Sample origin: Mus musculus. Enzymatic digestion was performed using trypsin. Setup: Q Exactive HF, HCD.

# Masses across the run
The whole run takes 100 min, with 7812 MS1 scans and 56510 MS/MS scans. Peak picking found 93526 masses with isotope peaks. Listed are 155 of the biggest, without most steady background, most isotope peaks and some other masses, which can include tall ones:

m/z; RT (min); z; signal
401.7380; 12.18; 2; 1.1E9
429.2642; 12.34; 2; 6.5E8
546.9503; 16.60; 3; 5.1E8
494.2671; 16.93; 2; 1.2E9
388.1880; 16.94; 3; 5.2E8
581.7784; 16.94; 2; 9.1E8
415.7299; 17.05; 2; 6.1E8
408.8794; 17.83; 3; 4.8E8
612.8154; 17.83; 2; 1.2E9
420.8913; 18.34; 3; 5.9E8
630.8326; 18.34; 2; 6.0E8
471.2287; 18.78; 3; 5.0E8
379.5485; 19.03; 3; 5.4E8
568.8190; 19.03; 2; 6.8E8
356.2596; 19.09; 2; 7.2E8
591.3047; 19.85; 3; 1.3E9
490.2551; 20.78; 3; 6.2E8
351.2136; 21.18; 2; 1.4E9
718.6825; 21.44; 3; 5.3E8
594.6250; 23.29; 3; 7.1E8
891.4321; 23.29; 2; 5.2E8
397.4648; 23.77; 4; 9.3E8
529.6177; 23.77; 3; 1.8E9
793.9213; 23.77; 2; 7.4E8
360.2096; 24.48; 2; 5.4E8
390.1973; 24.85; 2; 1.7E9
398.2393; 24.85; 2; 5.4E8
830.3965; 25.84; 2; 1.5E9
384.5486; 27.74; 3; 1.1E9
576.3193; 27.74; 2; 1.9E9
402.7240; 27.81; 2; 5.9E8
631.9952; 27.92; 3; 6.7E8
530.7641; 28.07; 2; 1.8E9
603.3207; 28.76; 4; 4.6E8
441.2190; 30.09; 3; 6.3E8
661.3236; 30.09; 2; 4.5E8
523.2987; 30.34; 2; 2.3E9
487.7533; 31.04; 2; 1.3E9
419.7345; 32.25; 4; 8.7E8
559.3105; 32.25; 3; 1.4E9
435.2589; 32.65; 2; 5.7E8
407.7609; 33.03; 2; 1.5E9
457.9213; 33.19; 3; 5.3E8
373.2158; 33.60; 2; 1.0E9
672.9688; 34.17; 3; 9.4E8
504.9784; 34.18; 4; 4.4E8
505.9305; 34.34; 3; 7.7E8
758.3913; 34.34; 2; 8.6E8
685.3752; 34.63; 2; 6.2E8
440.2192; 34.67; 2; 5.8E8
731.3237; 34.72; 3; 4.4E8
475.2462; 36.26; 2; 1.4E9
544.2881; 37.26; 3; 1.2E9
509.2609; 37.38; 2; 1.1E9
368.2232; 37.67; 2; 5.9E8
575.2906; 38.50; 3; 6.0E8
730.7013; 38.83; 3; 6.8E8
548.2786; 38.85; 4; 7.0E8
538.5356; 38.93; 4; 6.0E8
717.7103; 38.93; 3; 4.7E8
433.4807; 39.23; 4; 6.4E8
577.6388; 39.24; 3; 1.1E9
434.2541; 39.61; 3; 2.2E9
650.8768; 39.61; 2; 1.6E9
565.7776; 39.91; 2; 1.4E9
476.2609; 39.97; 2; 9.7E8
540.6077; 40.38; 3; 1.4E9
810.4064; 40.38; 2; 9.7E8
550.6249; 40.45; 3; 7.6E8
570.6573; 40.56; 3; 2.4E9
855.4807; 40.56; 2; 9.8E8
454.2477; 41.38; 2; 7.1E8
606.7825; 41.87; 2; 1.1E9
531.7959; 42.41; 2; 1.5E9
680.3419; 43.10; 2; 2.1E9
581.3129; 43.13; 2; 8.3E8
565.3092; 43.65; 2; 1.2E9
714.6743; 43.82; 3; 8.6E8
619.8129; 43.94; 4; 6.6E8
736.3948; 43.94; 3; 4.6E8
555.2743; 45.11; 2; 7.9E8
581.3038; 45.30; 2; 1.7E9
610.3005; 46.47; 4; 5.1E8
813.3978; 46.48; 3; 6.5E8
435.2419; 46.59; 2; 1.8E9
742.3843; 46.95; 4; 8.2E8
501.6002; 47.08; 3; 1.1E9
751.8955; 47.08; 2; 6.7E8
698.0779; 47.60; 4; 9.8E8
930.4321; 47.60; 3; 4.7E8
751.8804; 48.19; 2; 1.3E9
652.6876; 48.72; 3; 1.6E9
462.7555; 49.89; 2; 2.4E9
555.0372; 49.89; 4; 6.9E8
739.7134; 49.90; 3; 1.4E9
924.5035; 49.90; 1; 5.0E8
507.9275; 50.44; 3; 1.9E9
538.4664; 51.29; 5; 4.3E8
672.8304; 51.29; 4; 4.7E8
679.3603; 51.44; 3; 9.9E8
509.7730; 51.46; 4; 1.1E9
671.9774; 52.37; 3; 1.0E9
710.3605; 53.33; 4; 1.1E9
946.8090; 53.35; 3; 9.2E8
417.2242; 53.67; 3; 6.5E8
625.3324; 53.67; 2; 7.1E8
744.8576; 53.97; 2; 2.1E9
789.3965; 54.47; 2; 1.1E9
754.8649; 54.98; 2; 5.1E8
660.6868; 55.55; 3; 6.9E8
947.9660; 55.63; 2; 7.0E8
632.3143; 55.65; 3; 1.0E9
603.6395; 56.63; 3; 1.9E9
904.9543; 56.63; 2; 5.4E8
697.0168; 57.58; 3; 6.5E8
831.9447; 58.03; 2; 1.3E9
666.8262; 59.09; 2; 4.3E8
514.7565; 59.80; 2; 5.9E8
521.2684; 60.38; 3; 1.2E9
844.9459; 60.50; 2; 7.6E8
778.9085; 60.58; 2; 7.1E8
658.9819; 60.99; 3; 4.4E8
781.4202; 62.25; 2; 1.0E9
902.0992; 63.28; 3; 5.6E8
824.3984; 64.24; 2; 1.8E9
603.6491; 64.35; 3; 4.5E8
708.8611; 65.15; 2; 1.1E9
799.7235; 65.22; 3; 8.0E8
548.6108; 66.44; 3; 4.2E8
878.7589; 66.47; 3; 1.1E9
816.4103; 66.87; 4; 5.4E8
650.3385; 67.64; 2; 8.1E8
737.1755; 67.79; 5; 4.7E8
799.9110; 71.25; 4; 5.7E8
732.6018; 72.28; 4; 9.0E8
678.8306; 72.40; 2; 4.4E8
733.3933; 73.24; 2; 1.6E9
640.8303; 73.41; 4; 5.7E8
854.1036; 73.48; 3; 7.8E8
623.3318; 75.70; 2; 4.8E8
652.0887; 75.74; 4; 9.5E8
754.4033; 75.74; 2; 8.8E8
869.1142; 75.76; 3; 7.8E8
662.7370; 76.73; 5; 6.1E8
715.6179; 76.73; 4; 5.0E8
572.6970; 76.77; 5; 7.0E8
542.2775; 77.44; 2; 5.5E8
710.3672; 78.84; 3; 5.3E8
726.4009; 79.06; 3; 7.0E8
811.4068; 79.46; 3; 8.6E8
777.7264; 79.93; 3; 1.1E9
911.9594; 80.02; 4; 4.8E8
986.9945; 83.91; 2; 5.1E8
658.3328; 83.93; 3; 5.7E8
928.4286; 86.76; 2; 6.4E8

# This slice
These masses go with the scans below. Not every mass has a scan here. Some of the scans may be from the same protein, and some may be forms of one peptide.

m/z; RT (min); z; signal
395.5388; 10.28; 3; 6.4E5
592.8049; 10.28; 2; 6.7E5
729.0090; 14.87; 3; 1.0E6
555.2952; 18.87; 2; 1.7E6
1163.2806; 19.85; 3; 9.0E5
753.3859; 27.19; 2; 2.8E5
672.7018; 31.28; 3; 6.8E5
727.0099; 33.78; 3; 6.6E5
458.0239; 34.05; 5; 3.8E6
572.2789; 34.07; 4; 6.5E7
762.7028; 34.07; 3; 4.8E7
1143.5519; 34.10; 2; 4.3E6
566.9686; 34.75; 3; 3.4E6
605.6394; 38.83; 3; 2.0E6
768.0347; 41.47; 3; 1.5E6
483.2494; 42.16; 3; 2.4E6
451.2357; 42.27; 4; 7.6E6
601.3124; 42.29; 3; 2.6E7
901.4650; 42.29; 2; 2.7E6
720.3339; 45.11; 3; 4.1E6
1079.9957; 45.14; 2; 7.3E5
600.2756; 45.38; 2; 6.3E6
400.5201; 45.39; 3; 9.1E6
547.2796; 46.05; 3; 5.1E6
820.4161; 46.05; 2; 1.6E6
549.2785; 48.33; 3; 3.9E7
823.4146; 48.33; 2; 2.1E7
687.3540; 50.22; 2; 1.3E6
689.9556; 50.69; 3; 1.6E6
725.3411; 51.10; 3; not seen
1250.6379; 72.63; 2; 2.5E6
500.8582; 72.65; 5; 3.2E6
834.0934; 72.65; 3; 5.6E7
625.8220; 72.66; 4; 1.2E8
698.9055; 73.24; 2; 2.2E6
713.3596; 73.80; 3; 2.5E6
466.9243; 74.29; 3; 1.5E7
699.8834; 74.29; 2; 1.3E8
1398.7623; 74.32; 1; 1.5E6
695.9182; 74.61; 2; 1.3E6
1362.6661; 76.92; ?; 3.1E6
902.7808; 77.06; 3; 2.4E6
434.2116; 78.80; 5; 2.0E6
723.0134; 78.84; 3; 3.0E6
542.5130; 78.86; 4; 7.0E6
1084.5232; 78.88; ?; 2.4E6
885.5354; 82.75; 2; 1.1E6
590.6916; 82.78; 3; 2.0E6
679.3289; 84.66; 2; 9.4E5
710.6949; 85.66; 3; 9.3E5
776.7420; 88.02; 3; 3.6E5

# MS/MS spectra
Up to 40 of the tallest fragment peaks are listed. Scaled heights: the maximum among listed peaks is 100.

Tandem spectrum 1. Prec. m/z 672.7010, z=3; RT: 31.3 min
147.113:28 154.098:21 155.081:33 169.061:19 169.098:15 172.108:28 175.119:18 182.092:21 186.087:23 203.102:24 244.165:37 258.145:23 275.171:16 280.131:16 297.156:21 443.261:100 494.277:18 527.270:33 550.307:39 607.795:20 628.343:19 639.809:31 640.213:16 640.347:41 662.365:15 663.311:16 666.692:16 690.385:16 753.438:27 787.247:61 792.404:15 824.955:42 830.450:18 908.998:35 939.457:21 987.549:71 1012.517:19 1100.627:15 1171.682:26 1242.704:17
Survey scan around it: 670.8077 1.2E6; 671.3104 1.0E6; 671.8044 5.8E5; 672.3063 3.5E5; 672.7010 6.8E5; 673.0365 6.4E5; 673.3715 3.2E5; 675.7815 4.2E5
Fragment ions: 169.10 -> AP internal | 172.11 -> a2 | 175.12 -> y1 | 182.09 -> b2-H2O | 280.13 -> b3-NH3 | 297.16 -> b3 | 494.28 -> y9²⁺ | 527.27 -> y5 | 640.35 -> y6 | 666.69 -> precursor-H2O³⁺ | 690.39 -> y13²⁺ | 753.44 -> y7 | 824.96 -> y16²⁺ | 909.00 -> y18²⁺ | 987.55 -> y9 | 1012.52 -> b11-NH3 | 1100.63 -> y10 | 1171.68 -> y11 | 1242.70 -> y12
What it could be:
  QAPAPTAHAALPHLLHASGR - very strong

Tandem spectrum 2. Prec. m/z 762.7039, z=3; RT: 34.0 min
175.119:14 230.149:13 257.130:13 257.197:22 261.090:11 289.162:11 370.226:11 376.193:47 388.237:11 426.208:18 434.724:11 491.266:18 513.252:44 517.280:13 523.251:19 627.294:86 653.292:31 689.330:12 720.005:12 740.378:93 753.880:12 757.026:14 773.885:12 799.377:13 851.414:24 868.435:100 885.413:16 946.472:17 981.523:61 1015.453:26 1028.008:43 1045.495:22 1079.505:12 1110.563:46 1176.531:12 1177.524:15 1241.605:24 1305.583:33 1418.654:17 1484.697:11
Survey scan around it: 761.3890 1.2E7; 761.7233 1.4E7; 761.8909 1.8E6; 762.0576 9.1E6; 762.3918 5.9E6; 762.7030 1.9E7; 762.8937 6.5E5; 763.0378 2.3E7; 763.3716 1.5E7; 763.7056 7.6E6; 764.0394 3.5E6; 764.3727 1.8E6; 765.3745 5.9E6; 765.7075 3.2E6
Fragment ions: 175.12 -> y1 | 257.13 -> y4²⁺ | 257.20 -> b2 | 261.09 -> ME internal | 289.16 -> y2 | 370.23 -> b3-H2O | 376.19 -> y3 | 388.24 -> b3 | 426.21 -> y7-NH3²⁺ | 434.72 -> y7²⁺ | 491.27 -> y8²⁺ | 513.25 -> y4 | 517.28 -> b4 | 523.25 -> b9²⁺ | 627.29 -> y5 | 653.29 -> b11²⁺ | 689.33 -> b6 | 720.01 -> y18³⁺ | 740.38 -> y6 | 757.03 -> precursor-NH3³⁺ | 851.41 -> y7-NH3 | 868.44 -> y7 | 885.41 -> y15²⁺ | 981.52 -> y8 | 1015.45 -> y17²⁺ | 1045.50 -> b9 | 1079.51 -> y18²⁺ | 1110.56 -> y9 | 1176.53 -> b10 | 1241.61 -> y10 | 1305.58 -> b11 | 1418.65 -> b12 | 1484.70 -> y12
What it could be:
  KKMEGDLNEMEIQLNHSNR - very strong

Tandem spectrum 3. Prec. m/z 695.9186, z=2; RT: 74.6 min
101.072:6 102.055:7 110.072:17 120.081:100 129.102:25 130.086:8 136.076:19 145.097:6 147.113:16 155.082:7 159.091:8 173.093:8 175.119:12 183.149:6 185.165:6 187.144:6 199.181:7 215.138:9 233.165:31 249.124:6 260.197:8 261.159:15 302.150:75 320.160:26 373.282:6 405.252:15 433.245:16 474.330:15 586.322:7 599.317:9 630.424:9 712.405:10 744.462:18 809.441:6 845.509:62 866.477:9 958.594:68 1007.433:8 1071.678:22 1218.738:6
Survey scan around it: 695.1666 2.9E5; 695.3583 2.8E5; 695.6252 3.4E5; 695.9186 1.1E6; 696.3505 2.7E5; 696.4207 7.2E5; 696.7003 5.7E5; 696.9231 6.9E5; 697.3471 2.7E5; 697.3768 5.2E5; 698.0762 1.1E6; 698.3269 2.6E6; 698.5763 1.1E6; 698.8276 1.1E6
Fragment ions: 120.08 -> imm. F | 129.10 -> y1-H2O | 130.09 -> y1-NH3 | 145.10 -> a2 | 147.11 -> y1 | 155.08 -> b2-H2O | 173.09 -> b2 | 187.14 -> IT-CO internal | 215.14 -> IT internal | 233.17 -> FI-CO internal | 249.12 -> TF internal | 260.20 -> y2 | 261.16 -> FI internal | 302.15 -> b3-H2O | 320.16 -> b3 | 373.28 -> y3 | 405.25 -> a4 | 433.25 -> b4 | 474.33 -> y4 | 630.42 -> y6 | 744.46 -> y7 | 845.51 -> y8 | 958.59 -> y9 | 1071.68 -> y10 | 1218.74 -> y11
What it could be:
  ATFIITNGVTLLK - very strong

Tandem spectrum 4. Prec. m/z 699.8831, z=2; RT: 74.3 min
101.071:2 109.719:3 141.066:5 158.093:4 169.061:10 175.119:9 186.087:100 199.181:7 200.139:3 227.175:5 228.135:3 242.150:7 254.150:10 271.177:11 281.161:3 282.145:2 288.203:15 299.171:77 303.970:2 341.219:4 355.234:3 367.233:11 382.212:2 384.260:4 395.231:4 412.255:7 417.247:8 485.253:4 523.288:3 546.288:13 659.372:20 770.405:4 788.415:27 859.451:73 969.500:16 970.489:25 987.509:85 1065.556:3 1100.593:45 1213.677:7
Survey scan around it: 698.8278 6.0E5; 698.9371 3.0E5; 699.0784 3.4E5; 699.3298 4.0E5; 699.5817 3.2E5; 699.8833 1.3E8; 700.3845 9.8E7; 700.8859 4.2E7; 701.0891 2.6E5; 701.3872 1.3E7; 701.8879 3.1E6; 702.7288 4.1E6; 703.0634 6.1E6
Fragment ions: 101.07 -> imm. Q | 158.09 -> a2 | 169.06 -> b2-NH3 | 175.12 -> y1 | 186.09 -> b2 | 199.18 -> LL-CO internal | 200.14 -> NL-CO internal | 227.18 -> LL internal | 228.14 -> NL internal | 242.15 -> LQ internal | 271.18 -> a3 | 281.16 -> b3-H2O | 282.15 -> b3-NH3 | 288.20 -> y2 | 299.17 -> b3 | 341.22 -> NLL internal | 355.23 -> LLQ internal | 384.26 -> a4 | 395.23 -> b4-NH3 | 412.26 -> b4 | 417.25 -> y3 | 485.25 -> y8-H2O²⁺ | 523.29 -> b5-NH3 | 546.29 -> y4 | 659.37 -> y5 | 770.41 -> y6-H2O | 788.42 -> y6 | 859.45 -> y7 | 969.50 -> y8-H2O | 970.49 -> y8-NH3 | 987.51 -> y8 | 1100.59 -> y9 | 1213.68 -> y10
What it could be:
  ANLLQAEIEELR - very strong

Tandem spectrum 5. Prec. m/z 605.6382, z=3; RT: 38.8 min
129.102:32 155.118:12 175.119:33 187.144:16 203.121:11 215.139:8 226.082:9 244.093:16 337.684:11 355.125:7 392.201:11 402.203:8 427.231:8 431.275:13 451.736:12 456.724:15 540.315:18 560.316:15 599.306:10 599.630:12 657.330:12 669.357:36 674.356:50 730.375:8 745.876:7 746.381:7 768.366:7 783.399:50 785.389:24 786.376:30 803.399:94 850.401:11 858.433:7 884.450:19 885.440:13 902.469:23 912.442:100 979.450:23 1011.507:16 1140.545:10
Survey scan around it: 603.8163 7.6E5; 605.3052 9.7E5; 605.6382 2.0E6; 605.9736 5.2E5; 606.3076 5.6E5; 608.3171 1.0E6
Fragment ions: no ion series assigned
What it could be: unknown

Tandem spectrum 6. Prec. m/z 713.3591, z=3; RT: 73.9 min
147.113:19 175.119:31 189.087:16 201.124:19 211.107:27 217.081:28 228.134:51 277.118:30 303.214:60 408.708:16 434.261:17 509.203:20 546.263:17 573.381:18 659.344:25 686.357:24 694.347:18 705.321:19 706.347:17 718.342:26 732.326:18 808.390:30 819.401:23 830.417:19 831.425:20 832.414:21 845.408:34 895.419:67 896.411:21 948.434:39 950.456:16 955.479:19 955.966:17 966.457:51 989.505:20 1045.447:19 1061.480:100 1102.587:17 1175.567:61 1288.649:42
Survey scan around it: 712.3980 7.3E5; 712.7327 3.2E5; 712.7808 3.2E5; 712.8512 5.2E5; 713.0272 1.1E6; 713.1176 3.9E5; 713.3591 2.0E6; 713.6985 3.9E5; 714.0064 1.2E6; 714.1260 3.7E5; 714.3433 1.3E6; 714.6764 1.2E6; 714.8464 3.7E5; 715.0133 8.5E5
Fragment ions: 175.12 -> y1 | 211.11 -> b2-NH3 | 228.13 -> b2 | 303.21 -> y2 | 819.40 -> y7 | 830.42 -> y14-H2O²⁺ | 948.43 -> y8 | 1045.45 -> y9-NH3 | 1175.57 -> y10 | 1288.65 -> y11
What it could be:
  VQTMFEILLNENSEADKR via the M+1 peak - strong

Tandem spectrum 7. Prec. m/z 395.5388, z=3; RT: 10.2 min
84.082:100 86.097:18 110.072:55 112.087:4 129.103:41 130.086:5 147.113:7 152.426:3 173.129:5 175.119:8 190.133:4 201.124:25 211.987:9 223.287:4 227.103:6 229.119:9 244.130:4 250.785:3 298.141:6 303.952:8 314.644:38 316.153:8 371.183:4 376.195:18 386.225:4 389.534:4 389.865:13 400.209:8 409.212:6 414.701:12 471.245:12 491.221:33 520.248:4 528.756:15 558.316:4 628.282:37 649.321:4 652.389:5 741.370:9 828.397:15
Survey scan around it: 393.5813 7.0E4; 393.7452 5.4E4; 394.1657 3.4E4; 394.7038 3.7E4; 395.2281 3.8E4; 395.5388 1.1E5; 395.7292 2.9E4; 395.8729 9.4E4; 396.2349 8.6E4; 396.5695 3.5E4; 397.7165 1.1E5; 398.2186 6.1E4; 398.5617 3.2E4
Fragment ions: 84.08 -> imm. K-NH3 | 86.10 -> imm. L/I | 110.07 -> imm. H | 112.09 -> imm. R-NH3 | 173.13 -> LS-CO internal | 175.12 -> y1 | 201.12 -> LS internal | 227.10 -> b2-NH3 | 229.12 -> DL internal | 244.13 -> b2 | 298.14 -> DLS-H2O internal | 314.64 -> y5²⁺ | 316.15 -> DLS internal | 371.18 -> y6²⁺ | 376.20 -> y3 | 389.53 -> precursor-H2O³⁺ | 389.87 -> precursor-NH3³⁺ | 414.70 -> y7²⁺ | 471.25 -> y8²⁺ | 491.22 -> y4 | 520.25 -> y9-NH3²⁺ | 528.76 -> y9²⁺ | 628.28 -> y5 | 741.37 -> y6 | 828.40 -> y7
What it could be:
  KDLSIHDNSR - very strong

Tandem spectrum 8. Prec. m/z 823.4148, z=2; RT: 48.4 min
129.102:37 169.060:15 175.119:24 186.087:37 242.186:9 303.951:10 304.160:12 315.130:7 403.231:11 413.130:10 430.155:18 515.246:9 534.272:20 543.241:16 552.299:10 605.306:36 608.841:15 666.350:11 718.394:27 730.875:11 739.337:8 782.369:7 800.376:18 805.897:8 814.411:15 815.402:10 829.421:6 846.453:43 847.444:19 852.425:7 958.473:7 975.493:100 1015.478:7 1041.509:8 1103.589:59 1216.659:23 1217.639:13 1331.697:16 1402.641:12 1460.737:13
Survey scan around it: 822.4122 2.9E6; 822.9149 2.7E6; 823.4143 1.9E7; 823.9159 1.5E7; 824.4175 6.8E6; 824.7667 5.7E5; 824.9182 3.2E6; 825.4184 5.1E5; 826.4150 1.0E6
Fragment ions: 169.06 -> b2-NH3 | 175.12 -> y1 | 186.09 -> b2 | 242.19 -> LK internal | 304.16 -> y2 | 315.13 -> b3 | 403.23 -> y3 | 413.13 -> b4-NH3 | 430.16 -> b4 | 515.25 -> a5 | 534.27 -> y4 | 543.24 -> b5 | 552.30 -> y9²⁺ | 605.31 -> y5 | 608.84 -> y10²⁺ | 666.35 -> y11²⁺ | 718.39 -> y6 | 730.88 -> y12²⁺ | 782.37 -> b7-H2O | 800.38 -> b7 | 814.41 -> precursor-H2O²⁺ | 829.42 -> y7-NH3 | 846.45 -> y7 | 958.47 -> y8-NH3 | 975.49 -> y8 | 1041.51 -> b9 | 1103.59 -> y9 | 1216.66 -> y10 | 1331.70 -> y11 | 1460.74 -> y12
What it could be:
  GQEDLKEQLAMVER - very strong

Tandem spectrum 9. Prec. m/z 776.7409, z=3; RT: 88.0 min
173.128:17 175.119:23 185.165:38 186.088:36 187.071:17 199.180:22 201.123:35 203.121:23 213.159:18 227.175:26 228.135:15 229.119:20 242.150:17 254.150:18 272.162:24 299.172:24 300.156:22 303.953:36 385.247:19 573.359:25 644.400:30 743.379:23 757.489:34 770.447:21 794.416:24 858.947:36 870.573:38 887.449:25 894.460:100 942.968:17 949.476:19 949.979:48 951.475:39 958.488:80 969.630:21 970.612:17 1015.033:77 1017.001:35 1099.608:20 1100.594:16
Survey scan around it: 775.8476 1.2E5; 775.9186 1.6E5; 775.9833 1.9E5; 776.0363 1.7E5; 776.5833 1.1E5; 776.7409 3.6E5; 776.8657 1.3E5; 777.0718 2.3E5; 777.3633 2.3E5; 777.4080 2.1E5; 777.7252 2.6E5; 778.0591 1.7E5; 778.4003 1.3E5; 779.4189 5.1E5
Fragment ions: 175.12 -> y1 | 187.07 -> b2 | 272.16 -> a3 | 300.16 -> b3 | 794.42 -> y13²⁺ | 858.95 -> y14²⁺ | 894.46 -> y15²⁺ | 949.48 -> y16-H2O²⁺ | 949.98 -> y16-NH3²⁺ | 958.49 -> y16²⁺ | 1015.03 -> y17²⁺
What it could be:
  AN(+0.98)LLQAEIEELRATLEQTER - weak
  ANLLQAEIEELRATLEQTER via the M+1 peak - very weak

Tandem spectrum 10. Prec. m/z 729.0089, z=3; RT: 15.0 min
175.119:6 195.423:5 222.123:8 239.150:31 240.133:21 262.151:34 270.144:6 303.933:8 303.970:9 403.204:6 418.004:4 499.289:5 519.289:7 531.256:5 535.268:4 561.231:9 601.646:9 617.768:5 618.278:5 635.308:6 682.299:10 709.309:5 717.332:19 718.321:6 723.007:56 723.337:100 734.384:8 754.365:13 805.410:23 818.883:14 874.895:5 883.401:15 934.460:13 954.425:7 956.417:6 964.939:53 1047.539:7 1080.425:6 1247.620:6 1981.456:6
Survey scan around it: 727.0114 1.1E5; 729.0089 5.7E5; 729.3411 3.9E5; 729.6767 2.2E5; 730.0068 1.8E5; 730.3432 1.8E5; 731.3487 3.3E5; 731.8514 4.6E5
Fragment ions: 175.12 -> y1 | 239.15 -> b2-H2O | 240.13 -> b2-NH3 | 262.15 -> y2 | 519.29 -> y4 | 531.26 -> b4-H2O | 561.23 -> b9-NH3²⁺ | 617.77 -> b10-NH3²⁺ | 635.31 -> y11²⁺ | 682.30 -> b11-NH3²⁺ | 723.01 -> precursor-H2O³⁺ | 723.34 -> precursor-NH3³⁺ | 734.38 -> y6 | 754.37 -> y13²⁺ | 805.41 -> y7 | 818.88 -> y14²⁺ | 874.90 -> y15-NH3²⁺ | 883.40 -> y15²⁺ | 934.46 -> y8 | 956.42 -> y16-NH3²⁺ | 964.94 -> y16²⁺ | 1047.54 -> y9
What it could be:
  QKYEETHAELEASQKESR with a sodium ion in place of a proton (+21.982 Da); the site is not settled - strong

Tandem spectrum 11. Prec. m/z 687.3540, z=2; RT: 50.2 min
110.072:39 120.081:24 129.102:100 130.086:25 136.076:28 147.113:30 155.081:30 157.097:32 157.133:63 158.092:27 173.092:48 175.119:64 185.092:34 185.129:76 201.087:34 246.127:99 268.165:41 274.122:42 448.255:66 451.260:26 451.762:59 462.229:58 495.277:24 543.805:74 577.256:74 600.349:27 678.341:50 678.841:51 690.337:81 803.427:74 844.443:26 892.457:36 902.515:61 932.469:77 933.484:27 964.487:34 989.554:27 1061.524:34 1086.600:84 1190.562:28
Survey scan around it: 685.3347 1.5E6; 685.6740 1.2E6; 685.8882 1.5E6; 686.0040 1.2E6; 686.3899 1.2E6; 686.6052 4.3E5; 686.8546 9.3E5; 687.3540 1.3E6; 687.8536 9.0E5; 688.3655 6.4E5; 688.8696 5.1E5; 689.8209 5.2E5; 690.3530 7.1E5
Fragment ions: 157.13 -> a2 | 158.09 -> y1-NH3 | 175.12 -> y1 | 185.13 -> b2 | 462.23 -> y4 | 577.26 -> y5 | 678.34 -> precursor-H2O²⁺ | 678.84 -> precursor-NH3²⁺ | 690.34 -> y6 | 803.43 -> y7 | 932.47 -> y8
What it could be:
  IAEQELLDASER - strong

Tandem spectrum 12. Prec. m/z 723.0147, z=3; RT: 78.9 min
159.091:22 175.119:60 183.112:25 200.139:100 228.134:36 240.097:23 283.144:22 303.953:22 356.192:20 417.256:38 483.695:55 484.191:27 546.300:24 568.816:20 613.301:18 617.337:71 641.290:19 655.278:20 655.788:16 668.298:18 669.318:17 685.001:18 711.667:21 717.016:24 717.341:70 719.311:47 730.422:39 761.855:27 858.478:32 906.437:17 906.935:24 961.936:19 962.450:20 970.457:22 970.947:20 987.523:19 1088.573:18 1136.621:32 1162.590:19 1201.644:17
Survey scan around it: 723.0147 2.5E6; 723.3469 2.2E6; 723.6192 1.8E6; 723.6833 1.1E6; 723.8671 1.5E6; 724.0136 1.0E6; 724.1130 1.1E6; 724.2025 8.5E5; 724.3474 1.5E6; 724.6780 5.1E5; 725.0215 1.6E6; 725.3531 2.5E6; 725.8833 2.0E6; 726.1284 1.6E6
Fragment ions: 175.12 -> y1 | 200.14 -> a2 | 228.13 -> b2 | 356.19 -> b3 | 417.26 -> y4 | 546.30 -> y5 | 613.30 -> b5 | 617.34 -> y6 | 685.00 -> y18³⁺ | 717.02 -> precursor-H2O³⁺ | 717.34 -> precursor-NH3³⁺ | 730.42 -> y7 | 858.48 -> y8 | 906.44 -> y16²⁺ | 906.94 -> y16²⁺ M+1 | 961.94 -> y17-NH3²⁺ | 970.46 -> y17²⁺ | 987.52 -> y9 | 1088.57 -> y10 | 1201.64 -> y11
What it could be:
  NLQQEISDLTEQIAEGGKR and a calcium ion in place of two protons (+37.947 Da), position not fixed by the fragments - strong

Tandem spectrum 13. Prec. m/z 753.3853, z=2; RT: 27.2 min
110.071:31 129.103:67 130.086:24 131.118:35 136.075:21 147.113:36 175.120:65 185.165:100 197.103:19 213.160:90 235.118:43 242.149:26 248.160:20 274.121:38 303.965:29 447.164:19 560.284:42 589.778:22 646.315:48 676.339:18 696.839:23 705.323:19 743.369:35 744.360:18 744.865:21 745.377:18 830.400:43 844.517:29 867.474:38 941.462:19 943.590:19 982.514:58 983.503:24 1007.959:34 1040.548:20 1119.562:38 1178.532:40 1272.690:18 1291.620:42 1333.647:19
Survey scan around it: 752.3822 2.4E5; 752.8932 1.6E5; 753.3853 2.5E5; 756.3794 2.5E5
Fragment ions: 110.07 -> imm. H | 175.12 -> y1 | 274.12 -> b2 | 560.28 -> y9²⁺ | 696.84 -> y11²⁺ | 744.87 -> precursor-NH3²⁺ | 867.47 -> y7 | 982.51 -> y8 | 1119.56 -> y9
What it could be:
  LC(+57.02)LHDQLSVQHR - very strong

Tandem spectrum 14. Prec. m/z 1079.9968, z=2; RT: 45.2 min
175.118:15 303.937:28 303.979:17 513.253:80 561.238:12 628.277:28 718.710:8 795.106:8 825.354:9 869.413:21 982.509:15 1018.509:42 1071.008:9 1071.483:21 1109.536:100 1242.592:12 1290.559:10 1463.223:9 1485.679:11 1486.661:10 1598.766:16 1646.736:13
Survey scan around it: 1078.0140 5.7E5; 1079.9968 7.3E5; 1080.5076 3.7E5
Fragment ions: 175.12 -> y1 | 513.25 -> y4 | 561.24 -> b5 | 628.28 -> y5 | 869.41 -> y7 | 982.51 -> y8 | 1071.01 -> precursor-H2O²⁺ | 1071.48 -> precursor-NH3²⁺ | 1242.59 -> y10 | 1290.56 -> b11 | 1485.68 -> y12 | 1598.77 -> y13 | 1646.74 -> b14
What it could be:
  KMEGDLNEMEIQLN(+0.98)HSNR - strong

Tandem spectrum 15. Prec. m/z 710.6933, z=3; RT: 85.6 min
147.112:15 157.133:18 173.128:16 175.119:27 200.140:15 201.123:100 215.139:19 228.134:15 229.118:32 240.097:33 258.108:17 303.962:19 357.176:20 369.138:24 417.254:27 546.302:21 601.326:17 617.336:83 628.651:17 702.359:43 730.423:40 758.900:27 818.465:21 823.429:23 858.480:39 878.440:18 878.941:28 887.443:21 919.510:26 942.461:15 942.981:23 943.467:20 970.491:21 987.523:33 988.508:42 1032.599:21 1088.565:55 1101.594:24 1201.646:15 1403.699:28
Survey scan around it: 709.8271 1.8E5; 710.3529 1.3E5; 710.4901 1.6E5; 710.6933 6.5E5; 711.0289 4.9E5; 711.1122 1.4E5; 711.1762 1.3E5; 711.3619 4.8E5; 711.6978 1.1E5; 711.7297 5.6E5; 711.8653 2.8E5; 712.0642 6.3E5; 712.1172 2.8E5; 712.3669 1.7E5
Relative to scan 12, the neutral mass is about 36.96 Da lighter. The peaks in common include that scan's y4, y5, y6, y7, y8, y9, y10 and y11.
Fragment ions: 175.12 -> y1 | 201.12 -> a2 | 215.14 -> LT internal | 229.12 -> b2 | 240.10 -> QE-H2O internal | 258.11 -> QE internal | 357.18 -> b3 | 417.25 -> y4 | 546.30 -> y5 | 601.33 -> y11²⁺ | 617.34 -> y6 | 702.36 -> y13²⁺ | 730.42 -> y7 | 758.90 -> y14²⁺ | 823.43 -> y15²⁺ | 858.48 -> y8 | 878.44 -> y16-H2O²⁺ | 878.94 -> y16-NH3²⁺ | 887.44 -> y16²⁺ | 942.46 -> y17-H2O²⁺ | 942.98 -> y17-NH3²⁺ | 970.49 -> y9-NH3 | 987.52 -> y9 | 1088.57 -> y10 | 1201.65 -> y11 | 1403.70 -> y13
What it could be:
  N(+0.98)LQQEISDLTEQIAEGGKR - moderate
  NLQ(+0.98)QEISDLTEQIAEGGKR - very weak

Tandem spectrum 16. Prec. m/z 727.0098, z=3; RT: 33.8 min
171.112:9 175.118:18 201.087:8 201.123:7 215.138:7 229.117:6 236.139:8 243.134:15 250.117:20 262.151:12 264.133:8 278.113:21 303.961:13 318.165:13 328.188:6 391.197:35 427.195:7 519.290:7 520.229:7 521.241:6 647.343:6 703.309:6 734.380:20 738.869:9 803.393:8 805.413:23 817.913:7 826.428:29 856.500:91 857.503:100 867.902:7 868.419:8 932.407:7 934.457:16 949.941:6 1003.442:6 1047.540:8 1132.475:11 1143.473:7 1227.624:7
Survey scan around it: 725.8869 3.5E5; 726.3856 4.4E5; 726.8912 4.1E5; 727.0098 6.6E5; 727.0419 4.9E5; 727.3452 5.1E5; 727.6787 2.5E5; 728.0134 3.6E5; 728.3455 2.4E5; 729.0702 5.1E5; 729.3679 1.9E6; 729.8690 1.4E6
Against scan 10, the neutral mass is about 6.00 Da lighter. Shared peaks include that scan's y1, y2, y4, y6, y7, y8 and y9.
Fragment ions: 175.12 -> y1 | 262.15 -> y2 | 391.20 -> y3 | 519.29 -> y4 | 647.34 -> y5 | 734.38 -> y6 | 805.41 -> y7 | 932.41 -> b7 | 934.46 -> y8 | 1003.44 -> b8 | 1047.54 -> y9 | 1132.48 -> b9
What it could be:
  QKYEETH(+15.99)AELEASQKESR - moderate

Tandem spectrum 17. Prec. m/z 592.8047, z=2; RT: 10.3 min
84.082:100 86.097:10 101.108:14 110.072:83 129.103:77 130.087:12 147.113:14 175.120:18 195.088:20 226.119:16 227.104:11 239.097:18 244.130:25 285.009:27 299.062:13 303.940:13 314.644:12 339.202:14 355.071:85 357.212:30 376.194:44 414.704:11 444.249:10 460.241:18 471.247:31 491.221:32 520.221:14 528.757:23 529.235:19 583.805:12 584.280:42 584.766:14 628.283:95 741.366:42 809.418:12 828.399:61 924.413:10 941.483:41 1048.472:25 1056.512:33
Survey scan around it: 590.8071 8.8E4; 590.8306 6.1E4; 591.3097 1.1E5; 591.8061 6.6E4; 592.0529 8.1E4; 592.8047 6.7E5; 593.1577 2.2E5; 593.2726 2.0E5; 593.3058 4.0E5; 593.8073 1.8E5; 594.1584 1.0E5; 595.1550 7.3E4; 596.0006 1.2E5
Same neutral mass as scan 7, at another charge and at about the same time. The peaks in common include that scan's y4, y5, y5²⁺, y6, y7, y7²⁺, y8²⁺ and y9²⁺.
Fragment ions: 84.08 -> imm. K-NH3 | 86.10 -> imm. L/I | 101.11 -> a1 | 110.07 -> imm. H | 175.12 -> y1 | 226.12 -> b2-H2O | 227.10 -> b2-NH3 | 244.13 -> b2 | 314.64 -> y5²⁺ | 339.20 -> b3-H2O | 357.21 -> b3 | 376.19 -> y3 | 414.70 -> y7²⁺ | 444.25 -> b4 | 471.25 -> y8²⁺ | 491.22 -> y4 | 528.76 -> y9²⁺ | 583.81 -> precursor-H2O²⁺ | 628.28 -> y5 | 741.37 -> y6 | 809.42 -> b7 | 828.40 -> y7 | 941.48 -> y8 | 1056.51 -> y9
What it could be:
  KDLSIHDNSR - very strong

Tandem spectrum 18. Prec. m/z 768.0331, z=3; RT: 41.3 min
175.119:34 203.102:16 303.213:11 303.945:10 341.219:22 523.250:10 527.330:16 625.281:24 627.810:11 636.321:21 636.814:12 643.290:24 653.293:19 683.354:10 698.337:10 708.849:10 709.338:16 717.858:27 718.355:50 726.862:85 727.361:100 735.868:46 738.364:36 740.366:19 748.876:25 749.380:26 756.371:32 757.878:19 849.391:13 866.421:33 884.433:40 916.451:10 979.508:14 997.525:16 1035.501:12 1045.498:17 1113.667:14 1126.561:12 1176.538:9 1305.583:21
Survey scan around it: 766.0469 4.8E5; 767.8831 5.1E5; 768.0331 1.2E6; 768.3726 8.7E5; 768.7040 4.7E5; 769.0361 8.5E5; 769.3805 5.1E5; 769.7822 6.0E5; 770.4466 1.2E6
Fragment ions: 175.12 -> y1 | 523.25 -> b9²⁺ | 625.28 -> y5-H2O | 643.29 -> y5 | 653.29 -> b11²⁺ | 738.36 -> y6-H2O | 756.37 -> y6 | 866.42 -> y7-H2O | 884.43 -> y7 | 916.45 -> b8 | 979.51 -> y8-H2O | 997.53 -> y8 | 1045.50 -> b9 | 1126.56 -> y9 | 1176.54 -> b10 | 1305.58 -> b11
What it could be:
  KKMEGDLNEMEIQLNH(+15.99)SNR - very weak

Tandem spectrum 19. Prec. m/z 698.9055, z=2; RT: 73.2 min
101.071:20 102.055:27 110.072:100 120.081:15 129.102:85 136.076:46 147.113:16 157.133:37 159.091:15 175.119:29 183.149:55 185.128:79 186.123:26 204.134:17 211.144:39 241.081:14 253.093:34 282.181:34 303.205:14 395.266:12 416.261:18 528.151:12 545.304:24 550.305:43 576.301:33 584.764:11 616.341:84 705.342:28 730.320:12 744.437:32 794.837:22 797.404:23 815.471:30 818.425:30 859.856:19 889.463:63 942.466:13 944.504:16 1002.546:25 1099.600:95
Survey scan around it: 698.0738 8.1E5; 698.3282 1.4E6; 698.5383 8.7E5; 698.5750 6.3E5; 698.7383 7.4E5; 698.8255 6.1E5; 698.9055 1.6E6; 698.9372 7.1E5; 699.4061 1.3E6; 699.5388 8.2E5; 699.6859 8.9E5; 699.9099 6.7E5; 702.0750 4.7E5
Fragment ions: 102.06 -> imm. E | 129.10 -> y1-H2O | 147.11 -> y1 | 157.13 -> a2 | 185.13 -> b2 | 186.12 -> y2-H2O | 204.13 -> y2 | 282.18 -> PLA internal | 303.21 -> y3 | 395.27 -> b4 | 550.31 -> y11²⁺ | 576.30 -> y6 | 705.34 -> y7 | 818.43 -> y8 | 889.46 -> y9 | 1002.55 -> y10 | 1099.60 -> y11
What it could be:
  ALIPLALEGTDVGK - very strong

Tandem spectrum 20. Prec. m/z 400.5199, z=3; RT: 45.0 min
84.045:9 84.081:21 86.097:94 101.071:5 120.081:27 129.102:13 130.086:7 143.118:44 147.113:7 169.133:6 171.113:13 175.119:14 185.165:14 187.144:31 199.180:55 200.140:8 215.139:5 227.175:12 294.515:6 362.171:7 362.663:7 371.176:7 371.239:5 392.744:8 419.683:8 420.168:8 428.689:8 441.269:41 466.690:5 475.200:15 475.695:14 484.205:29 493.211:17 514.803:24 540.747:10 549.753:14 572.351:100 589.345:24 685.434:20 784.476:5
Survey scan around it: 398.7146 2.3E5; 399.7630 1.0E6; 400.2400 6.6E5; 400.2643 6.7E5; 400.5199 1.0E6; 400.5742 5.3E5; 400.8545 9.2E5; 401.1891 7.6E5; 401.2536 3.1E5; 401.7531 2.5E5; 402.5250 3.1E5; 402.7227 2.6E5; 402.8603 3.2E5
Fragment ions: 84.05 -> imm. E-H2O | 84.08 -> imm. K-NH3 | 86.10 -> imm. L/I | 101.07 -> imm. Q | 129.10 -> y1-H2O | 130.09 -> y1-NH3 | 147.11 -> y1 | 187.14 -> a2 | 215.14 -> b2 | 362.17 -> y6-H2O²⁺ | 362.66 -> y6-NH3²⁺ | 371.18 -> y6²⁺ | 419.68 -> y7-H2O²⁺ | 428.69 -> y7²⁺ | 484.21 -> y8-H2O²⁺ | 493.21 -> y8²⁺ | 540.75 -> y9-H2O²⁺ | 549.75 -> y9²⁺
What it could be:
  TLEDQVSELK plus a calcium ion in place of two protons (+37.947 Da), site not determined - strong

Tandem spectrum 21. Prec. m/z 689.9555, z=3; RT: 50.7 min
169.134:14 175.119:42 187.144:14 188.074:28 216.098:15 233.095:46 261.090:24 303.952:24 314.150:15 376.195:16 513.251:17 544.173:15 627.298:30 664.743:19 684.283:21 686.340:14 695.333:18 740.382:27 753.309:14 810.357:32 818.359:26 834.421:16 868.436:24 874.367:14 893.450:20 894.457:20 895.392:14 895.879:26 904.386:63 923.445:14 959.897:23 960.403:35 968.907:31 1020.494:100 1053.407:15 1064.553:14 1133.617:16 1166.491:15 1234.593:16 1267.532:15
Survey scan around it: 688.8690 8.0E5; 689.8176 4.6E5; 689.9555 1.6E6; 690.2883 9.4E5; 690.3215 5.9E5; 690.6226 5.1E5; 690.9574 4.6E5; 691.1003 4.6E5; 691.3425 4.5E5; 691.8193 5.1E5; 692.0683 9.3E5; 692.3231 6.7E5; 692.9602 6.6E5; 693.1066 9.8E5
Relative to scan 2, the neutral mass is about 218.25 Da lighter. Shared peaks include that scan's y1, y3, y4, y5, y6 and y7.
Fragment ions: 175.12 -> y1 | 233.10 -> a2 | 261.09 -> b2 | 314.15 -> y5²⁺ | 376.20 -> y3 | 513.25 -> y4 | 627.30 -> y5 | 684.28 -> precursor-NH3³⁺ | 740.38 -> y6 | 753.31 -> y12-NH3²⁺ | 818.36 -> y13²⁺ | 868.44 -> y7 | 895.39 -> y15-H2O²⁺ | 895.88 -> y15-NH3²⁺ | 904.39 -> y15²⁺ | 959.90 -> y16-H2O²⁺ | 960.40 -> y16-NH3²⁺ | 968.91 -> y16²⁺
What it could be:
  MEGDLNEMEIQLNHSNR, carrying a calcium ion in place of two protons (+37.947 Da) at an undetermined site - strong

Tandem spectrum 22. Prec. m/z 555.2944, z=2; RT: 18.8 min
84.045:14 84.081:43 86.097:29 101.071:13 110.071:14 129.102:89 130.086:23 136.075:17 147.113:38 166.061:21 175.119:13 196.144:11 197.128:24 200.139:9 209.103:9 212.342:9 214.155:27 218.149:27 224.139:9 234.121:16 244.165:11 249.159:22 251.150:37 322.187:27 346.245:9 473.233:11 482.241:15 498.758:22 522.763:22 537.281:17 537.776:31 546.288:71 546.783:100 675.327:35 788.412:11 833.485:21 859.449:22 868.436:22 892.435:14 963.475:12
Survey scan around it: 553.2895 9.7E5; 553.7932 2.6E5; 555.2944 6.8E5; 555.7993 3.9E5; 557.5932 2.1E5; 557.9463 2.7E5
Fragment ions: 84.05 -> imm. E-H2O | 84.08 -> imm. K-NH3 | 86.10 -> imm. L/I | 101.07 -> a1 | 129.10 -> y1-H2O | 130.09 -> y1-NH3 | 147.11 -> y1 | 200.14 -> y2-H2O | 214.16 -> a2 | 218.15 -> y2 | 224.14 -> b2-H2O | 346.25 -> y3 | 473.23 -> b8-H2O²⁺ | 482.24 -> b8²⁺ | 546.29 -> precursor-H2O²⁺ | 546.78 -> precursor-NH3²⁺ | 868.44 -> y7 | 892.44 -> b7 | 963.48 -> b8
What it could be:
  QLEEEIKAK plus a sodium ion in place of a proton (+21.982 Da), site not determined - strong

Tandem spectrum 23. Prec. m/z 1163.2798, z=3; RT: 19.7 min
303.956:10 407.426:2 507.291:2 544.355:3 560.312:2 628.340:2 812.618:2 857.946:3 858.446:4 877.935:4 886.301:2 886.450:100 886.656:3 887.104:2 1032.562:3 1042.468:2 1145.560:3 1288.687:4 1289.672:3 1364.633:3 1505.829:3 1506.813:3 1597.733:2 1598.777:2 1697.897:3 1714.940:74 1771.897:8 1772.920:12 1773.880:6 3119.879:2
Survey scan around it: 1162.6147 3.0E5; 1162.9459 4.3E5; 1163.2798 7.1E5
Fragment ions: no ion series assigned
What it could be: unidentified

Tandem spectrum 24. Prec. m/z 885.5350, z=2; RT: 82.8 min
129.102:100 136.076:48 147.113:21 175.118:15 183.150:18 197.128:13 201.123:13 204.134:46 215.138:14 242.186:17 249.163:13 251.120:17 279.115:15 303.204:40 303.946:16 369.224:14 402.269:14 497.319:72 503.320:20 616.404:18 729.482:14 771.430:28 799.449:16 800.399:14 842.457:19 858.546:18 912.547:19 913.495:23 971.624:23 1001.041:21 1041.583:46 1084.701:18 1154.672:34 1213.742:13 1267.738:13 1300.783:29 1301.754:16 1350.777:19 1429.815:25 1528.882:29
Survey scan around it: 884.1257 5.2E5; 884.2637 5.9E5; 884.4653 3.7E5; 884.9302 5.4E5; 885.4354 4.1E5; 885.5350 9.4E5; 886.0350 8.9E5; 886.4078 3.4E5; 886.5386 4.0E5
Fragment ions: 129.10 -> y1-H2O | 147.11 -> y1 | 197.13 -> LT-H2O internal | 201.12 -> TV internal | 204.13 -> y2 | 215.14 -> LT internal | 242.19 -> b2 | 303.20 -> y3 | 402.27 -> y4 | 503.32 -> y5 | 616.40 -> y6 | 729.48 -> y7 | 799.45 -> b7 | 912.55 -> b8 | 971.62 -> y9 | 1041.58 -> b9 | 1084.70 -> y10 | 1154.67 -> b10 | 1213.74 -> y11 | 1267.74 -> b11 | 1300.78 -> y12 | 1350.78 -> b12-H2O | 1429.82 -> y13 | 1528.88 -> y14
What it could be:
  KLVESELLEILTVVGK - very strong

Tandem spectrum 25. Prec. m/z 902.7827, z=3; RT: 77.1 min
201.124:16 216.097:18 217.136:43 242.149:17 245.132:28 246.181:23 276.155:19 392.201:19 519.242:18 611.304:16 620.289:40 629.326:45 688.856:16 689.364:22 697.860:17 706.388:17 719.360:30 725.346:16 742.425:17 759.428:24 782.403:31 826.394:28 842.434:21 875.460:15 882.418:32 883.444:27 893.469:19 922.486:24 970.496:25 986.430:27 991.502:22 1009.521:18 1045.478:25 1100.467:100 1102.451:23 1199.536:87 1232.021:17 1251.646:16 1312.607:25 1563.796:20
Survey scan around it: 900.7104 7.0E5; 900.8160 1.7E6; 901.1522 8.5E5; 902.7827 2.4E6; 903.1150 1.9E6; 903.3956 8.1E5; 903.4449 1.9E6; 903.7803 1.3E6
Fragment ions: 216.10 -> NT internal | 246.18 -> y2 | 611.30 -> y5 | 688.86 -> b13-H2O²⁺ | 697.86 -> b13²⁺ | 725.35 -> y6 | 759.43 -> b7 | 826.39 -> y7 | 922.49 -> b8 | 986.43 -> y8 | 991.50 -> b18²⁺ | 1009.52 -> b9 | 1100.47 -> y9 | 1199.54 -> y10
What it could be:
  TSDKTILYSVANTLVNC(+57.02)TNSYDVK - strong

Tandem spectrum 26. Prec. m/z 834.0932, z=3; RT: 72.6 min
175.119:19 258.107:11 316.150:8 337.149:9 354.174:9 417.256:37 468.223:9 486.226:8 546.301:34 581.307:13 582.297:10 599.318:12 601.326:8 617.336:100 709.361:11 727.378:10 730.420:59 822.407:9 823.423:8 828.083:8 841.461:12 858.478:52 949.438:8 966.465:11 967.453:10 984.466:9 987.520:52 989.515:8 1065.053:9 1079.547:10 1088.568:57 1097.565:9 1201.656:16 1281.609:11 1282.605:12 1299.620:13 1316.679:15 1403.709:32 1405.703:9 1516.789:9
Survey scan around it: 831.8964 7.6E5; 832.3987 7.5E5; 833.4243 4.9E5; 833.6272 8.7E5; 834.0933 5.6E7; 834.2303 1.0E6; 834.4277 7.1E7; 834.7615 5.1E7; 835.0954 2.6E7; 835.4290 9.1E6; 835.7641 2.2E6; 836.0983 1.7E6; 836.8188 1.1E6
Against scan 12, the neutral mass is about 333.24 Da heavier. The peaks in common include that scan's y4, y5, y6, y7, y8, y9, y10 and y11.
Fragment ions: 175.12 -> y1 | 258.11 -> QE internal | 316.15 -> ISD internal | 354.17 -> b3-H2O | 417.26 -> y4 | 468.22 -> b4-H2O | 486.23 -> b4 | 546.30 -> y5 | 581.31 -> b5-H2O | 582.30 -> b5-NH3 | 599.32 -> b5 | 601.33 -> y11²⁺ | 617.34 -> y6 | 709.36 -> b6-H2O | 727.38 -> b6 | 730.42 -> y7 | 823.42 -> y15²⁺ | 828.08 -> precursor-H2O³⁺ | 841.46 -> y8-NH3 | 858.48 -> y8 | 966.47 -> b8-H2O | 967.45 -> b8-NH3 | 984.47 -> b8 | 987.52 -> y9 | 1065.05 -> y19²⁺ | 1079.55 -> b9-H2O | 1088.57 -> y10 | 1097.57 -> b9 | 1201.66 -> y11 | 1281.61 -> b11-H2O | 1282.61 -> b11-NH3 | 1299.62 -> b11 | 1316.68 -> y12 | 1403.71 -> y13 | 1516.79 -> y14
What it could be:
  ENKNLQQEISDLTEQIAEGGKR - very strong

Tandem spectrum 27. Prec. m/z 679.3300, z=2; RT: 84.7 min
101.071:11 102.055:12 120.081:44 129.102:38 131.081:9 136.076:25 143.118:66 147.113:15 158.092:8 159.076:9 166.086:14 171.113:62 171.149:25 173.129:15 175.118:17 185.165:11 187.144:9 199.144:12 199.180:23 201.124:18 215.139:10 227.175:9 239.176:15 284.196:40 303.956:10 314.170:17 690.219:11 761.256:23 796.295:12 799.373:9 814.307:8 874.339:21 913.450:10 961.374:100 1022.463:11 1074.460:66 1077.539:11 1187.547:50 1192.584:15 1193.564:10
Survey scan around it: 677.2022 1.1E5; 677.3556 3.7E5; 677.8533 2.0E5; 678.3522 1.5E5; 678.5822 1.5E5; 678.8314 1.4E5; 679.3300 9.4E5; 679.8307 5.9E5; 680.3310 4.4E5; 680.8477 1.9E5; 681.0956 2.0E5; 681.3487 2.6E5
Fragment ions: 102.06 -> imm. E | 120.08 -> imm. F | 143.12 -> a2 | 166.09 -> y1 | 171.11 -> b2 | 173.13 -> LS-CO internal | 199.18 -> LL-CO internal | 201.12 -> LS internal | 227.18 -> LL internal | 284.20 -> b3 | 314.17 -> LAE internal | 690.22 -> y5 | 761.26 -> y6 | 874.34 -> y7 | 961.37 -> y8 | 1074.46 -> y9 | 1077.54 -> b10 | 1187.55 -> y10 | 1192.58 -> b11
What it could be:
  AVLLSLAEEEDF with a sodium ion in place of a proton (+21.982 Da) (unlocalised) - strong

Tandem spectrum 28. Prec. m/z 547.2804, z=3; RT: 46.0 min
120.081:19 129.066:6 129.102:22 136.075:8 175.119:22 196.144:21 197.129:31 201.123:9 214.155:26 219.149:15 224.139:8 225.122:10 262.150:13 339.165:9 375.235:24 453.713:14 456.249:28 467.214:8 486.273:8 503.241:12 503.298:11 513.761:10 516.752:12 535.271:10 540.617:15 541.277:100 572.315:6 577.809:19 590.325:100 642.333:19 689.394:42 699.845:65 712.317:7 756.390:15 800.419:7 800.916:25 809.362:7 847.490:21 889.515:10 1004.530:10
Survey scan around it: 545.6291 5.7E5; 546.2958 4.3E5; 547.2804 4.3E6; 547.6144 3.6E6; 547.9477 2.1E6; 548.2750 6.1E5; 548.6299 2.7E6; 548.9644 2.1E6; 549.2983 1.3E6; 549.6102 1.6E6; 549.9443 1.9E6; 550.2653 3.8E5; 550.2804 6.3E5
Fragment ions: 175.12 -> y1 | 201.12 -> SL internal | 214.16 -> a2 | 224.14 -> b2-H2O | 225.12 -> b2-NH3 | 262.15 -> y2 | 339.17 -> b3-H2O | 375.24 -> y3 | 467.21 -> b8-H2O²⁺ | 486.27 -> y4-NH3 | 503.30 -> y4 | 516.75 -> b9-H2O²⁺ | 541.28 -> precursor-H2O³⁺ | 572.32 -> y5-H2O | 590.33 -> y5 | 642.33 -> y11²⁺ | 689.39 -> y6 | 699.85 -> y12²⁺ | 756.39 -> y13²⁺ | 889.52 -> y8 | 1004.53 -> y9
What it could be:
  QLDEKDSLVSQLSR, carrying a sodium ion in place of a proton (+21.982 Da) at an undetermined site - strong

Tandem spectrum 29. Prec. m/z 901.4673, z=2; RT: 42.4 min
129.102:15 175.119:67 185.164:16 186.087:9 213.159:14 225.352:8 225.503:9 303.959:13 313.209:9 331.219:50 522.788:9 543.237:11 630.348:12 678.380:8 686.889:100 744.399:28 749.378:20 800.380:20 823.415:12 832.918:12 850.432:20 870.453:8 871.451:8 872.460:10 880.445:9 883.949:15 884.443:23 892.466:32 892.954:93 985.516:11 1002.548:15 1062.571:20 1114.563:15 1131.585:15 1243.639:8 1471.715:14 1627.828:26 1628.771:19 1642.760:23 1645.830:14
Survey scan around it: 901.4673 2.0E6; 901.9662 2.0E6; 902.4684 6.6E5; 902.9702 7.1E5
Compared with scan 8, this peptide measures about 156.11 Da heavier. The peaks in common include that scan's b2, b5, b7 and y1. Shifted by that mass, divided by the ion's charge: that scan's y7 to 1002.55 (y8 here), y8 to 1131.59 (y9 here), y9²⁺ to 630.35 (y10²⁺ here), y10²⁺ to 686.89 (y11²⁺ here), y11²⁺ to 744.40 (y12²⁺ here).
Fragment ions: 175.12 -> y1 | 186.09 -> b2 | 313.21 -> y2-H2O | 331.22 -> y2 | 543.24 -> b5 | 630.35 -> y10²⁺ | 678.38 -> y11-NH3²⁺ | 686.89 -> y11²⁺ | 744.40 -> y12²⁺ | 800.38 -> b7 | 892.47 -> precursor-H2O²⁺ | 892.95 -> precursor-NH3²⁺ | 985.52 -> y8-NH3 | 1002.55 -> y8 | 1114.56 -> y9-NH3 | 1131.59 -> y9 | 1471.72 -> b13 | 1627.83 -> b14
What it could be:
  GQEDLKEQLAMVERR - very strong

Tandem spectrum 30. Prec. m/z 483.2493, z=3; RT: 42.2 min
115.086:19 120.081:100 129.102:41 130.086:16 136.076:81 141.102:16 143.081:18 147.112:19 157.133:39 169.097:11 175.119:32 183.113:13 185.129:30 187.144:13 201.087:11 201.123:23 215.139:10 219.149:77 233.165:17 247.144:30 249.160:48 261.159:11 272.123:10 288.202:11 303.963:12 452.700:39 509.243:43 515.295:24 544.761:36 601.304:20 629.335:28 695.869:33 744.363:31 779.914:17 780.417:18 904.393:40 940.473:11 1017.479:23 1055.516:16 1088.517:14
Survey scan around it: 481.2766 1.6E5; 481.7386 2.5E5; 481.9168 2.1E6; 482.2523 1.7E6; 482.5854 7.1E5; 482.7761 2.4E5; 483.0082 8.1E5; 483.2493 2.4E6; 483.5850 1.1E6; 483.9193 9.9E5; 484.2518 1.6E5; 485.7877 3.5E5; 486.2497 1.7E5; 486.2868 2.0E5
Fragment ions: 120.08 -> imm. F | 157.13 -> LA-CO internal | 175.12 -> y1 | 185.13 -> LA internal | 219.15 -> a2 | 233.17 -> FL-CO internal | 247.14 -> b2 | 261.16 -> FL internal | 452.70 -> y7²⁺ | 509.24 -> y8²⁺ | 515.30 -> y4 | 544.76 -> y9²⁺ | 601.30 -> y10²⁺ | 629.34 -> y5 | 744.36 -> y6 | 904.39 -> y7 | 1017.48 -> y8 | 1088.52 -> y9
What it could be:
  VFLALC(+57.02)DNPKDR - very strong

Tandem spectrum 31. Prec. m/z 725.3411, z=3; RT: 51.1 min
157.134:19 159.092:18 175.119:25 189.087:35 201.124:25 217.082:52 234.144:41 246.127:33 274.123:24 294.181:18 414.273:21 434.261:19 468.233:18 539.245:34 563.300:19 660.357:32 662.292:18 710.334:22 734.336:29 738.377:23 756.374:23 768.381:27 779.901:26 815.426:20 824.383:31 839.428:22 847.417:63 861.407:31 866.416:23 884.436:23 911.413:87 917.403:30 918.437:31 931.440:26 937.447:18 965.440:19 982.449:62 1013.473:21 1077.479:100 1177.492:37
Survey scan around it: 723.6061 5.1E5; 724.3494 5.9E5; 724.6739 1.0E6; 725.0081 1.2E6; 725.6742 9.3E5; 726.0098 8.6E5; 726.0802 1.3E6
Fragment ions: 175.12 -> y1 | 756.37 -> y6 | 866.42 -> y7-H2O | 884.44 -> y7 | 917.40 -> b8 | 1177.49 -> b10
What it could be:
  KMEGDLNEMEIQLNH(+15.99)SNR - very weak

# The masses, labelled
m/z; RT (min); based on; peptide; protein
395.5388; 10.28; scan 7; KDLSIHDNSR; Unc45b
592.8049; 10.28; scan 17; KDLSIHDNSR; Unc45b
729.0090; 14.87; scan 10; QKYEETHAELEASQKESR plus a sodium ion in place of a proton (+21.982 Da), site not determined; Myh1
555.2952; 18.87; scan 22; QLEEEIKAK, carrying a sodium ion in place of a proton (+21.982 Da) at an undetermined site; Myh1
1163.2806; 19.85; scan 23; unlabelled; -
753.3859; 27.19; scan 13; LC(+57.02)LHDQLSVQHR; Unc45b
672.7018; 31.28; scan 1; QAPAPTAHAALPHLLHASGR; Fasn
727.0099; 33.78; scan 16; QKYEETH(+15.99)AELEASQKESR (uncertain); Myh1, if the peptide is right
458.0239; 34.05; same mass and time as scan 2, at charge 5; KKMEGDLNEMEIQLNHSNR; Myh1 (or a close relative)
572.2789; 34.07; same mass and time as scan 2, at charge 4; KKMEGDLNEMEIQLNHSNR; Myh1 (or a close relative)
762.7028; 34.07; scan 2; KKMEGDLNEMEIQLNHSNR; Myh1 (or a close relative)
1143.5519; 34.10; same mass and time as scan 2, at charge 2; KKMEGDLNEMEIQLNHSNR; Myh1 (or a close relative)
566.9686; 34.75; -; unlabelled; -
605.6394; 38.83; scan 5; unlabelled; -
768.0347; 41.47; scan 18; KKMEGDLNEMEIQLNH(+15.99)SNR (only a guess); Myh1 (or a close relative), if the peptide is right
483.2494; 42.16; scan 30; VFLALC(+57.02)DNPKDR; Unc45b
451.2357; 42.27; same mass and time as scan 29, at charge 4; GQEDLKEQLAMVERR; Myh1 (or a close relative)
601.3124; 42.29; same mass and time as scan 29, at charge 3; GQEDLKEQLAMVERR; Myh1 (or a close relative)
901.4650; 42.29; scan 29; GQEDLKEQLAMVERR; Myh1 (or a close relative)
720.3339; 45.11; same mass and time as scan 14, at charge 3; KMEGDLNEMEIQLN(+0.98)HSNR; Myh1 (or a close relative)
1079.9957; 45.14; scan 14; KMEGDLNEMEIQLN(+0.98)HSNR; Myh1 (or a close relative)
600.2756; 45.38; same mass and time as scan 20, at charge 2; TLEDQVSELK and a calcium ion in place of two protons (+37.947 Da), position not fixed by the fragments; Myh1 (or a close relative)
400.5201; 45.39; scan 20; TLEDQVSELK and a calcium ion in place of two protons (+37.947 Da), position not fixed by the fragments; Myh1 (or a close relative)
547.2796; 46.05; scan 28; QLDEKDSLVSQLSR + a sodium ion in place of a proton (+21.982 Da) (site open); Myh1
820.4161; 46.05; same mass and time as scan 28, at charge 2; QLDEKDSLVSQLSR, carrying a sodium ion in place of a proton (+21.982 Da) at an undetermined site; Myh1
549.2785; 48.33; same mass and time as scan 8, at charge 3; GQEDLKEQLAMVER; Myh1 (or a close relative)
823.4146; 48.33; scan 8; GQEDLKEQLAMVER; Myh1 (or a close relative)
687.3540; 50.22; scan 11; IAEQELLDASER; Myh1 (or a close relative)
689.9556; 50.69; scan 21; MEGDLNEMEIQLNHSNR and a calcium ion in place of two protons (+37.947 Da), position not fixed by the fragments; Myh1 (or a close relative)
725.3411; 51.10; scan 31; KMEGDLNEMEIQLNH(+15.99)SNR (only a guess); Myh1 (or a close relative), if the peptide is right
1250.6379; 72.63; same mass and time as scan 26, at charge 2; ENKNLQQEISDLTEQIAEGGKR; Myh1 (or a close relative)
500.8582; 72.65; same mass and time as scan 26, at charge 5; ENKNLQQEISDLTEQIAEGGKR; Myh1 (or a close relative)
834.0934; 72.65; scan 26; ENKNLQQEISDLTEQIAEGGKR; Myh1 (or a close relative)
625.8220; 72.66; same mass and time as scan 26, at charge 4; ENKNLQQEISDLTEQIAEGGKR; Myh1 (or a close relative)
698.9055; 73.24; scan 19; ALIPLALEGTDVGK; Unc45b
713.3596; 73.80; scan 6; VQTMFEILLNENSEADKR via the M+1 peak; Unc45b
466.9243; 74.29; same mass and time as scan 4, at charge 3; ANLLQAEIEELR; Myh1 (or a close relative)
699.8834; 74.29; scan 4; ANLLQAEIEELR; Myh1 (or a close relative)
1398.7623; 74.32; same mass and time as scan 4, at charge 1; ANLLQAEIEELR; Myh1 (or a close relative)
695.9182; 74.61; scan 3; ATFIITNGVTLLK; Unc45b
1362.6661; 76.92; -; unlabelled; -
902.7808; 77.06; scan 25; TSDKTILYSVANTLVNC(+57.02)TNSYDVK; Unc45b
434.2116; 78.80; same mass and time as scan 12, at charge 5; NLQQEISDLTEQIAEGGKR with a calcium ion in place of two protons (+37.947 Da) (unlocalised); Myh1 (or a close relative)
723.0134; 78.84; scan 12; NLQQEISDLTEQIAEGGKR, carrying a calcium ion in place of two protons (+37.947 Da) at an undetermined site; Myh1 (or a close relative)
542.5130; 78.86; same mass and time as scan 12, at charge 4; NLQQEISDLTEQIAEGGKR + a calcium ion in place of two protons (+37.947 Da) (site open); Myh1 (or a close relative)
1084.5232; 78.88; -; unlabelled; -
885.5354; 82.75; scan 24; KLVESELLEILTVVGK; Unc45b
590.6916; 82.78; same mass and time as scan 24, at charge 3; KLVESELLEILTVVGK; Unc45b
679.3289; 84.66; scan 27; AVLLSLAEEEDF with a sodium ion in place of a proton (+21.982 Da); the site is not settled; Phkg1
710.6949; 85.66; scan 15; N(+0.98)LQQEISDLTEQIAEGGKR (site uncertain); Myh1 (or a close relative)
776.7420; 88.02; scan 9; AN(+0.98)LLQAEIEELRATLEQTER (uncertain); Myh1 (or a close relative)

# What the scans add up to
- Scans 2, 4, 8, 9, 10, 11, 12, 14, 15, 20, 21, 22, 26, 28 and 29: 14 peptides of Myosin-1 (Myh1, Q5SX40). These scans cover residues 1258-1267, 1297-1310, 1325-1333, 1465-1482, 1508-1529, 1623-1641, 1670-1704 and 1708-1719 of its 1942 residues. 11 of the peptides could also come from a close relative. Scans 16, 18 and 31 may belong here too.
- Scans 3, 6, 7, 13, 17, 19, 24, 25 and 30: 8 peptides of Protein unc-45 homolog B (Unc45b, Q8CGY6). These scans cover residues 138-155, 310-319, 455-467, 566-589, 656-667, 678-691, 856-867 and 885-900 of its 931 residues.